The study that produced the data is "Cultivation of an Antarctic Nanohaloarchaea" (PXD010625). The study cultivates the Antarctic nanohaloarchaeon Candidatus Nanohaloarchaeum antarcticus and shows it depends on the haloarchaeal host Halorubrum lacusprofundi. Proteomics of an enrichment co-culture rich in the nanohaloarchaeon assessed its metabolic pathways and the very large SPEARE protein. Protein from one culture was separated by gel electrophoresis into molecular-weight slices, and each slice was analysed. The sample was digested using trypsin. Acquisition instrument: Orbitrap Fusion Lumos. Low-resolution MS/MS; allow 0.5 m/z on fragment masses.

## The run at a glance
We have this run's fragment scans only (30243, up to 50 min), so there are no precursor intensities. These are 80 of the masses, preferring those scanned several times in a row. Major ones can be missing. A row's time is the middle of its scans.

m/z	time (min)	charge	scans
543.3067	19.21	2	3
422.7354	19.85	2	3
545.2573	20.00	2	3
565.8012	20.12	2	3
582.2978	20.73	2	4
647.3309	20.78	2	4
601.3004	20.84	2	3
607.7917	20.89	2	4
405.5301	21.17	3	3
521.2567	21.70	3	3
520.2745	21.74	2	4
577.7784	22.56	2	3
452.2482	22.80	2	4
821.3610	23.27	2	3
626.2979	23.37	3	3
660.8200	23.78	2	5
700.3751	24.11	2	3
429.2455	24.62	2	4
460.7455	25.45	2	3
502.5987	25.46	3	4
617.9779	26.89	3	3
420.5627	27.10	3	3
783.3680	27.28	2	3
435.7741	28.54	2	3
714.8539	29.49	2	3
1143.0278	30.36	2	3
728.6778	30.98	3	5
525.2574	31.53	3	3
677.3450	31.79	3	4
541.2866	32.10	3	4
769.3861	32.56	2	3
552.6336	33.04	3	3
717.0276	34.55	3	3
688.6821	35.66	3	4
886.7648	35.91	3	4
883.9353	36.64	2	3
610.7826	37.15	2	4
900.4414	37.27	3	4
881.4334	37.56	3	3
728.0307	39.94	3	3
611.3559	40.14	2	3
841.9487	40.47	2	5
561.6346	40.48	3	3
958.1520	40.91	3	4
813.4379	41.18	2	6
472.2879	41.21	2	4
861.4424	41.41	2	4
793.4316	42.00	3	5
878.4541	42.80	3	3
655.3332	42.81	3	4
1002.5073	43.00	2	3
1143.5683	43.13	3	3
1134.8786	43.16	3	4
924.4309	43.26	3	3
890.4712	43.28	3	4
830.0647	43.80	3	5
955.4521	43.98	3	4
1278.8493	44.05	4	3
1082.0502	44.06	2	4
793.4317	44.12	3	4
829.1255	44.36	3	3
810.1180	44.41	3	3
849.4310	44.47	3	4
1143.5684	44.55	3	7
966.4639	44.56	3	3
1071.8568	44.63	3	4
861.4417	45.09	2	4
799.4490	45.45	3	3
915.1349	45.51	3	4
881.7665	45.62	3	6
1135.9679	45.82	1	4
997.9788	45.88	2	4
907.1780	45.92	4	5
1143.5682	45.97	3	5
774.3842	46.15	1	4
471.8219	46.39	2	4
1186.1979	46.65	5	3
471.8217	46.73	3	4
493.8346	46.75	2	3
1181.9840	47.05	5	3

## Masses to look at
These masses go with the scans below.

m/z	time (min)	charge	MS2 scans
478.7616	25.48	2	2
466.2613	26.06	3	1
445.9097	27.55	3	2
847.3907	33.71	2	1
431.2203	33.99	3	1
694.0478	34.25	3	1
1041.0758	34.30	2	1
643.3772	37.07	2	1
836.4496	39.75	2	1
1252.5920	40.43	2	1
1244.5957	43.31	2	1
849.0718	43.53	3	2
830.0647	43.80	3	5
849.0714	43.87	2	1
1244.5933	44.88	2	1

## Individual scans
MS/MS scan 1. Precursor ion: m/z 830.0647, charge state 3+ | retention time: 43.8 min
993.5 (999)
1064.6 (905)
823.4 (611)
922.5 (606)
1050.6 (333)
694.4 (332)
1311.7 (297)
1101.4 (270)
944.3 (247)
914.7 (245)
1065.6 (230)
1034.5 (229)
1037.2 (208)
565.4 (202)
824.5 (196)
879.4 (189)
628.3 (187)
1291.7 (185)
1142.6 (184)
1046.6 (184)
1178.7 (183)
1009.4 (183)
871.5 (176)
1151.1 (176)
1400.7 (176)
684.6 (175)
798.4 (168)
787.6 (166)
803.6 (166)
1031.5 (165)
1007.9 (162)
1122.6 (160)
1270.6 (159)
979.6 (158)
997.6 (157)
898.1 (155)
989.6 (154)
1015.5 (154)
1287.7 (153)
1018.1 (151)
Annotated peaks:
565.4,y4
694.4,y5
823.4,y6
922.5,y7
993.5,y8
1064.6,y9
1291.7,y11
1101.4,y19²⁺
628.3,b6
979.6,b9
1050.6,b10
1311.7,b12
898.1,b17²⁺
1046.6,y9-H2O
824.5,y6 iso1
1065.6,y9 iso1
Best match: TEGINIGYMAFNIAAVEEFQDR (99%)

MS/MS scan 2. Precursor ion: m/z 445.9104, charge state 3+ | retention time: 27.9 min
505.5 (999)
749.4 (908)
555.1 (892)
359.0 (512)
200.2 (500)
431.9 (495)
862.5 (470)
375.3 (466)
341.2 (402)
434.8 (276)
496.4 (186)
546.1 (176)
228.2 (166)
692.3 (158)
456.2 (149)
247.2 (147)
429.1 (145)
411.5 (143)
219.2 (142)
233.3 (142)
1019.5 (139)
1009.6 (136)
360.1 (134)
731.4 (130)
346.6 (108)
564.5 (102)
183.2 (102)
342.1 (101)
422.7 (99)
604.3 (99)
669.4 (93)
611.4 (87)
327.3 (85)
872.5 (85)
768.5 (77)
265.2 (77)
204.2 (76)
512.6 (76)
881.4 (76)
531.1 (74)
Annotated peaks:
204.2,y2
341.2,y3
456.2,y4
692.3,y6
346.6,y6²⁺
749.4,y7
375.3,y7²⁺
862.5,y8
431.9,y8²⁺
1009.6,y9
505.5,y9²⁺
555.1,y10²⁺
611.4,y11²⁺
228.2,b2
327.3,b3
731.4,y7-H2O
496.4,y9-H2O²⁺
200.2,a2
Best match: NLVFIGHVDHGK (99%)

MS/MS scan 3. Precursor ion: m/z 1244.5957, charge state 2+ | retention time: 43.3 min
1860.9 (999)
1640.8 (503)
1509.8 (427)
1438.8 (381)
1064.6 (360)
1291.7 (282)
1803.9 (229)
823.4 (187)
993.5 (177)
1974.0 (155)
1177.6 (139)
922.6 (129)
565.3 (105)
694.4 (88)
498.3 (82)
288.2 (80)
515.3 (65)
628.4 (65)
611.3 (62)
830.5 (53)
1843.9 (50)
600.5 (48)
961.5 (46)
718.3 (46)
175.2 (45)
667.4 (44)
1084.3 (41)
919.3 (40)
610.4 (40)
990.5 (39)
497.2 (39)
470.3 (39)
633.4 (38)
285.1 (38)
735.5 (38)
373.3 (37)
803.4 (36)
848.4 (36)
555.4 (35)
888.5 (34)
Same neutral mass as scan 1, in a different charge state and at about the same time. The peaks in common include that scan's b6, y4, y5, y6, y7, y8, y9 and y11.
Annotated peaks:
175.2,y1
565.3,y4
694.4,y5
823.4,y6
922.6,y7
993.5,y8
1064.6,y9
1177.6,y10
1291.7,y11
1438.8,y12
1509.8,y13
1640.8,y14
1803.9,y15
1860.9,y16
1974.0,y17
288.2,b3
515.3,b5
628.4,b6
848.4,b8
1843.9,y16-NH3
497.2,b5-H2O
498.3,b5-NH3
610.4,b6-H2O
611.3,b6-NH3
667.4,b7-H2O
830.5,b8-H2O
961.5,b9-H2O
373.3,a4
600.5,a6
Best match: TEGINIGYMAFNIAAVEEFQDR (99%)

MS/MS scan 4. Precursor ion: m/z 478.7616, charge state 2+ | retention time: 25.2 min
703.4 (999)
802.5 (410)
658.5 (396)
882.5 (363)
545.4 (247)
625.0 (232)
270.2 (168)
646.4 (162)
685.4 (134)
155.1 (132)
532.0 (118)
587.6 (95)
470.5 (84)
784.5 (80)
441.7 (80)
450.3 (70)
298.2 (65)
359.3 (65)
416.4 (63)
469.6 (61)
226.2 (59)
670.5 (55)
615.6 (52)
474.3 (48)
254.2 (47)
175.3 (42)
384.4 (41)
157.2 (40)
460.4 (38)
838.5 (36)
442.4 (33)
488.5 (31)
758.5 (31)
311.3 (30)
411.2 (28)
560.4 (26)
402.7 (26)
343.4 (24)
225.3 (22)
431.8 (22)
Annotated peaks:
175.3,y1
359.3,y3
474.3,y4
545.4,y5
646.4,y6
703.4,y7
802.5,y8
450.3,y9²⁺
155.1,b2
254.2,b3
311.3,b4
157.2,y1-H2O
270.2,y2-H2O
685.4,y7-H2O
784.5,y8-H2O
882.5,y9-NH3
226.2,a3
Best match: GPVGTADALR (99%)

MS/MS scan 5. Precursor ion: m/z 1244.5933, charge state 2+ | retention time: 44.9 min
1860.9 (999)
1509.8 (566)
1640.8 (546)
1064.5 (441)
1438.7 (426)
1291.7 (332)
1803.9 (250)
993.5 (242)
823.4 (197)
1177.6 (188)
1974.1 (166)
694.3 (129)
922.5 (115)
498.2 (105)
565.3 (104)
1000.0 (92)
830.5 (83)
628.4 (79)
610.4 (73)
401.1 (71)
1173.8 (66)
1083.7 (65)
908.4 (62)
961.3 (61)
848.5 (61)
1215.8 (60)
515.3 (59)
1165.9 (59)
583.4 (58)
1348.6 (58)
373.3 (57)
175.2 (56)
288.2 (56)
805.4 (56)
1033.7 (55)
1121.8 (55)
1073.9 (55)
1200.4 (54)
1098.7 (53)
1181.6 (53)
Same neutral mass as scan 1, in a different charge state. Shared peaks include scan 1's b6, y4, y5, y6, y7, y8, y9 and y11.
Annotated peaks:
175.2,y1
565.3,y4
694.3,y5
823.4,y6
922.5,y7
993.5,y8
1064.5,y9
1177.6,y10
1291.7,y11
1438.7,y12
1509.8,y13
1640.8,y14
1803.9,y15
1860.9,y16
1974.1,y17
288.2,b3
515.3,b5
628.4,b6
848.5,b8
805.4,y6-H2O
498.2,b5-NH3
610.4,b6-H2O
830.5,b8-H2O
1033.7,b10-NH3
373.3,a4
Best match: TEGINIGYMAFNIAAVEEFQDR (99%)

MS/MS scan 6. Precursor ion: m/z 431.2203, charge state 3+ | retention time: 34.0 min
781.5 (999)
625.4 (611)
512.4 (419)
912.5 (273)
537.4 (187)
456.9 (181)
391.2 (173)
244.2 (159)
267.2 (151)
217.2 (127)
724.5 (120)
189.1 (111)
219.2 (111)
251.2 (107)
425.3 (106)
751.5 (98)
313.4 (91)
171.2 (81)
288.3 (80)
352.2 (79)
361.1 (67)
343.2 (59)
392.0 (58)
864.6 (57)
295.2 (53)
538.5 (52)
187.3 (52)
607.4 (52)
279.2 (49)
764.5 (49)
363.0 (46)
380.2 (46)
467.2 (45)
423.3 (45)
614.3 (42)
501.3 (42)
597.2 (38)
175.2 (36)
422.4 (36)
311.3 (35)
Annotated peaks:
175.2,y1
288.3,y2
425.3,y3
512.4,y4
625.4,y5
313.4,y5²⁺
724.5,y6
363.0,y6²⁺
781.5,y7
912.5,y8
456.9,y8²⁺
217.2,b2
380.2,b3
607.4,y5-H2O
764.5,y7-NH3
189.1,a2
352.2,a3
391.2,b7²⁺ or y7²⁺
Best match: TDYMGVLSHLR (99%)

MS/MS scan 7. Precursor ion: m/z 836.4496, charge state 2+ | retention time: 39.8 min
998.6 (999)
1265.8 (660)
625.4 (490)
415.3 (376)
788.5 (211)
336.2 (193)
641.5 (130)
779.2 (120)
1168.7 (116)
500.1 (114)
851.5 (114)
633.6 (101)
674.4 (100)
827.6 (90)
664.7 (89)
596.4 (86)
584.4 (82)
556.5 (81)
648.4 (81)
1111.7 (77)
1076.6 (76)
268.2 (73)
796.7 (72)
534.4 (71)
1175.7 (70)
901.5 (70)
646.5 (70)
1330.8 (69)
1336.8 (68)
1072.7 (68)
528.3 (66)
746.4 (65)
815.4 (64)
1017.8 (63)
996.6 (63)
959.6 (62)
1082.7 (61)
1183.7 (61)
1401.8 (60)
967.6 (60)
Annotated peaks:
415.3,y5
528.3,y6
625.4,y7
788.5,y8
901.5,y9
998.6,y10
500.1,y10²⁺
1111.7,y11
556.5,y11²⁺
1168.7,y12
1265.8,y13
633.6,y13²⁺
336.2,b3
674.4,b7
646.5,a7
827.6,precursor-H2O²⁺
Best match: GMFAPGLPLYPLPGGGK (99%)

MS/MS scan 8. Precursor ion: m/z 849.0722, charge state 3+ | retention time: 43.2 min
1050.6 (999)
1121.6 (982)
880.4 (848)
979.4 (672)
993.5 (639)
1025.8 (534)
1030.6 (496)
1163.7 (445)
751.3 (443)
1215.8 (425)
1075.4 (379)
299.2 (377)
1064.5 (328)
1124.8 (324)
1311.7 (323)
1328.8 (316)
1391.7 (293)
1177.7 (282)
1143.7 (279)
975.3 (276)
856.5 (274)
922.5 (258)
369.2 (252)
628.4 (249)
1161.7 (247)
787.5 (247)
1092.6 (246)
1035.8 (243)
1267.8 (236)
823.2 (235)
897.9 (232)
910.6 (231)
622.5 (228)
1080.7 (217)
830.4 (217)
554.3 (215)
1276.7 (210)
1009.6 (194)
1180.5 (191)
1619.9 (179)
Annotated peaks:
622.5,y4
751.3,y5
880.4,y6
979.4,y7
1121.6,y9
628.4,b6
1311.7,b12
897.9,b17²⁺
1035.8,b19²⁺
830.4,b8-H2O
1180.5,b11-NH3
1050.6,y8 or b10
Best match: TEGINIGYMAFNIAAVEEFQD[+57.0215]R (30%) / TEGINIGYMAFNIAAVEE[+57.0215]FQDR (10%) / other (60%)

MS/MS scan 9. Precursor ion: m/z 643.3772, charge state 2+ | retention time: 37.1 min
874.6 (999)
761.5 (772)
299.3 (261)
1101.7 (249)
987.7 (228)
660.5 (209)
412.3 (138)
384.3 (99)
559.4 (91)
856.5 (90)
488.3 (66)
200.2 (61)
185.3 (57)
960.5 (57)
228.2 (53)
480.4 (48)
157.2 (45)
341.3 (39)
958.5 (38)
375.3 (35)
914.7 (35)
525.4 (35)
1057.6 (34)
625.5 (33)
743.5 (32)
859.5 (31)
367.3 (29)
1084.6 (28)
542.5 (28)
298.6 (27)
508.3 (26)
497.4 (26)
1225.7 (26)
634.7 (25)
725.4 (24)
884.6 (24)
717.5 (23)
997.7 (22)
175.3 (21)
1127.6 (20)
Annotated peaks:
175.3,y1
375.3,y3
488.3,y4
559.4,y5
660.5,y6
761.5,y7
874.6,y8
987.7,y9
1101.7,y10
185.3,b2
299.3,b3
412.3,b4
525.4,b5
743.5,y7-H2O
856.5,y8-H2O
1084.6,y10-NH3
508.3,b5-NH3
384.3,a4
497.4,a5
Best match: ALNILTTALAER (99%)

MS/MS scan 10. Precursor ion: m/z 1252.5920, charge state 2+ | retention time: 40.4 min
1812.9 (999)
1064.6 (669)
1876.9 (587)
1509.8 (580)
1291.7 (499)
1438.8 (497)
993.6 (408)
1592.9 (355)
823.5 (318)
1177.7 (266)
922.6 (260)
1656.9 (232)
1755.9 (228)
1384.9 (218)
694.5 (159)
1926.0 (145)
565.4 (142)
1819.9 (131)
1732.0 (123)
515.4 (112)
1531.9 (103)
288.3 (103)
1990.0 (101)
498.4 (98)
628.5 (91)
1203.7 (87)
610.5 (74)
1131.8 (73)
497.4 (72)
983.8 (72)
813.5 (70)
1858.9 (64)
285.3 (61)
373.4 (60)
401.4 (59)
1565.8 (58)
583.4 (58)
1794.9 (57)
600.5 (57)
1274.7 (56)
Against scan 3, this peptide measures about 15.99 Da heavier. Recurring here: scan 3's y6, y7, y8, y9, y10, y11, y12 and y13. Moved by the same mass: that scan's y14 to 1656.9, y15 to 1819.9, y16 to 1876.9, y17 to 1990.0.
Annotated peaks:
565.4,y4
694.5,y5
823.5,y6
922.6,y7
993.6,y8
1064.6,y9
1177.7,y10
1291.7,y11
1438.8,y12
1509.8,y13
1656.9,y14
1819.9,y15
1876.9,y16
1990.0,y17
288.3,b3
515.4,b5
628.5,b6
1274.7,y11-NH3
1858.9,y16-H2O
497.4,b5-H2O
498.4,b5-NH3
610.5,b6-H2O
1565.8,b15-NH3
373.4,a4
600.5,a6
Best match: TEGINIGYM[+15.9949]AFNIAAVEEFQDR (99%)

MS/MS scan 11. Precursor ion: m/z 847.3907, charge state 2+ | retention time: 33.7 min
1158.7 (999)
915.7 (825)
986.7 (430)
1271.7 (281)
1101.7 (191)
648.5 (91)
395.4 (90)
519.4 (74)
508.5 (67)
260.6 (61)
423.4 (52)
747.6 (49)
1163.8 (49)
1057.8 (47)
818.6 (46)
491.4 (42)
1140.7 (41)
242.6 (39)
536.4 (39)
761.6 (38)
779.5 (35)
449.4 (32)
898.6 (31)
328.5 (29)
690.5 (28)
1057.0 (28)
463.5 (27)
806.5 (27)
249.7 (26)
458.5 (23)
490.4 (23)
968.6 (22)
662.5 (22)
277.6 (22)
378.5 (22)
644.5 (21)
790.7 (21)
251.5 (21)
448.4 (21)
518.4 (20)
Annotated peaks:
448.4,y3
519.4,y4
648.5,y5
747.6,y6
818.6,y7
915.7,y8
458.5,y8²⁺
986.7,y9
1101.7,y10
1158.7,y11
1271.7,y12
423.4,b4
536.4,b5
779.5,b8
898.6,y8-NH3
968.6,y9-H2O
1140.7,y11-H2O
518.4,b5-H2O
690.5,b7-H2O
761.6,b8-H2O
395.4,a4
508.5,a5
Best match: GSDYLGDAPAVEALC[+57.0215]R (90%)

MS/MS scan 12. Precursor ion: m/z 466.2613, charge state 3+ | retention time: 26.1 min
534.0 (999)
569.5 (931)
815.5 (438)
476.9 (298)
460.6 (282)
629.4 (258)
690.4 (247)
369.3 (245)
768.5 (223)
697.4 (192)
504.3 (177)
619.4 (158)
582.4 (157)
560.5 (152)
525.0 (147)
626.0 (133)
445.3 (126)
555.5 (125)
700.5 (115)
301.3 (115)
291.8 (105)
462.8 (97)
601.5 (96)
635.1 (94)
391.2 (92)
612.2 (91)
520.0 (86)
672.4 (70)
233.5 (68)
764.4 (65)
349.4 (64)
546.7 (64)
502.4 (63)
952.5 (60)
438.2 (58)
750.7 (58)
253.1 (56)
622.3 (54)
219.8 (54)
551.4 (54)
Annotated peaks:
445.3,y4
582.4,y5
291.8,y5²⁺
697.4,y6
349.4,y6²⁺
768.5,y7
369.3,b3
629.4,b5
700.5,b6
815.5,b7
952.5,b8
476.9,b8²⁺
534.0,b9²⁺
569.5,b10²⁺
626.0,b11²⁺
555.5,y10-H2O²⁺
525.0,b9-H2O²⁺
560.5,b10-H2O²⁺
601.5,a5
460.6,precursor-H2O³⁺
Best match: LRVPYADHNALK (99%)

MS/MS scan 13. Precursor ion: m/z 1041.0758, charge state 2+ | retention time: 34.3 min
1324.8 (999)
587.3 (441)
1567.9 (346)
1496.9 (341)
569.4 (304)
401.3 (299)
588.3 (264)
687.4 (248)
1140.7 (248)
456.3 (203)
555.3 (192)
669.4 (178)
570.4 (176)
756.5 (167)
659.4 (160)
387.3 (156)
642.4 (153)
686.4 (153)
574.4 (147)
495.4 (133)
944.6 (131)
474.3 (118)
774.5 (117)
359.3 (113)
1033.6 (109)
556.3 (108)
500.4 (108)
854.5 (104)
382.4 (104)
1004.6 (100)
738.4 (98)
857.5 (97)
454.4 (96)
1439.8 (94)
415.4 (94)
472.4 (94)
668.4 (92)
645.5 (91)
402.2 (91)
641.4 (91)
Annotated peaks:
574.4,y6
645.5,y7
944.6,y10
1140.7,y12
1324.8,y14
1439.8,y15
1496.9,y16
1567.9,y17
641.4,b8
756.5,b9
500.4,y5-NH3
382.4,b5-H2O
495.4,b6-H2O
738.4,b9-H2O
Best match: AVGATIAGDPSPVGEIAGTAVVK selected as M+1 (90%)

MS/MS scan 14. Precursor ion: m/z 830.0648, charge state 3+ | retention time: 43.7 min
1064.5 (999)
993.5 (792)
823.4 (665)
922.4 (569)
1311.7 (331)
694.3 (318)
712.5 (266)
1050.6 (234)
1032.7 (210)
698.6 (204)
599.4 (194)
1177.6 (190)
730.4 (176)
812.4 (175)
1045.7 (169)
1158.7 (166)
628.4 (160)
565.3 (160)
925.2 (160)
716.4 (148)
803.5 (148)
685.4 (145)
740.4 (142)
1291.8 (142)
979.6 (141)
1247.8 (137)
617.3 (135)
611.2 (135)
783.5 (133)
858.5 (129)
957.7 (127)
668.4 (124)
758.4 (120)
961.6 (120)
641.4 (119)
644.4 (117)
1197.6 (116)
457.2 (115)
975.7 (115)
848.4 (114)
Same precursor as scan 1 and at about the same time. Shared peaks include that scan's b12, y4, y5, y6, y7, y8, y9 and y11.
Annotated peaks:
565.3,y4
694.3,y5
823.4,y6
922.4,y7
993.5,y8
1064.5,y9
1177.6,y10
1291.8,y11
628.4,b6
685.4,b7
848.4,b8
979.6,b9
1050.6,b10
1197.6,b11
599.4,b11²⁺
1311.7,b12
668.4,b7-NH3
Best match: TEGINIGYMAFNIAAVEEFQDR (99%)

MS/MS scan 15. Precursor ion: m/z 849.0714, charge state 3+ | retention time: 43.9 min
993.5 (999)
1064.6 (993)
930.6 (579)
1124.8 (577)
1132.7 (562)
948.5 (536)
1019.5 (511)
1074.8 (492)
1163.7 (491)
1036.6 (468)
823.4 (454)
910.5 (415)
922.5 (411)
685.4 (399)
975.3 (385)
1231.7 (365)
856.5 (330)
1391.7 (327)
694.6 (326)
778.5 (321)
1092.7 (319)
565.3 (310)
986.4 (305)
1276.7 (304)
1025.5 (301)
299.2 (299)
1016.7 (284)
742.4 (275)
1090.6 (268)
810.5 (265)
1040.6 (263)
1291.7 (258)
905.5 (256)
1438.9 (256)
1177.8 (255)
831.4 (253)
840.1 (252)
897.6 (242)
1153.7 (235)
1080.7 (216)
Relative to scan 3, the neutral mass is about 57.02 Da heavier. The peaks in common include scan 3's y4, y6, y7, y8, y9, y11 and y12. Shifted by that mass: that scan's b6 to 685.4, b8 to 905.5.
Annotated peaks:
565.3,y4
823.4,y6
922.5,y7
993.5,y8
1064.6,y9
1291.7,y11
1438.9,y12
685.4,b6
742.4,b7
905.5,b8
1036.6,b9
1019.5,b9-NH3
1090.6,b10-NH3
Best match: [+57.0215]-TEGINIGYMAFNIAAVEEFQDR (70%) / other (30%)

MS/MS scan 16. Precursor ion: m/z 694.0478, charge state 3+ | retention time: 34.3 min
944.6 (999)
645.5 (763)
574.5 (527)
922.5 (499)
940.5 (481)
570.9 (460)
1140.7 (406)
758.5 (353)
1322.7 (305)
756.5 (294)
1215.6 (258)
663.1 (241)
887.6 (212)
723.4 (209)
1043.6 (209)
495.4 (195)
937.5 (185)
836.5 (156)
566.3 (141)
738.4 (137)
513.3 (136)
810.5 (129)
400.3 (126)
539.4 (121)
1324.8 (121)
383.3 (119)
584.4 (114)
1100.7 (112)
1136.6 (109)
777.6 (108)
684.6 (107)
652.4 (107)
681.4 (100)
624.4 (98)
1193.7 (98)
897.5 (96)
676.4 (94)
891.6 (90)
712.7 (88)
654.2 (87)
Annotated peaks:
574.5,y6
645.5,y7
758.5,y8
887.6,y9
944.6,y10
1043.6,y11
1140.7,y12
570.9,y12²⁺
1324.8,y14
663.1,y14²⁺
891.6,y19²⁺
400.3,b5
513.3,b6
584.4,b7
756.5,b9
940.5,b11
1136.6,b13
1193.7,b14
1322.7,b15
495.4,b6-H2O
566.3,b7-H2O
738.4,b9-H2O
922.5,b11-H2O
Best match: AVGATIAGDPSPVGEIAGTAVVK (99%)

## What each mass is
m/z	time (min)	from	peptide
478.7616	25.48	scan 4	GPVGTADALR
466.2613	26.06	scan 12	LRVPYADHNALK
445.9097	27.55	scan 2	NLVFIGHVDHGK
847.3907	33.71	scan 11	GSDYLGDAPAVEALC[+57.0215]R
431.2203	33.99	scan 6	TDYMGVLSHLR
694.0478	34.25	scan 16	AVGATIAGDPSPVGEIAGTAVVK
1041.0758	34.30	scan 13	AVGATIAGDPSPVGEIAGTAVVK selected as M+1
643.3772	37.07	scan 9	ALNILTTALAER
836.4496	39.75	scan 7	GMFAPGLPLYPLPGGGK
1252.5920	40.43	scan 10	TEGINIGYM[+15.9949]AFNIAAVEEFQDR
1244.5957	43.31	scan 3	TEGINIGYMAFNIAAVEEFQDR
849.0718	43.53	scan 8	TEGINIGYMAFNIAAVEEFQD[+57.0215]R (only a guess)
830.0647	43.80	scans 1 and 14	TEGINIGYMAFNIAAVEEFQDR
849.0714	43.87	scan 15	[+57.0215]-TEGINIGYMAFNIAAVEEFQDR (uncertain)
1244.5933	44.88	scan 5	TEGINIGYMAFNIAAVEEFQDR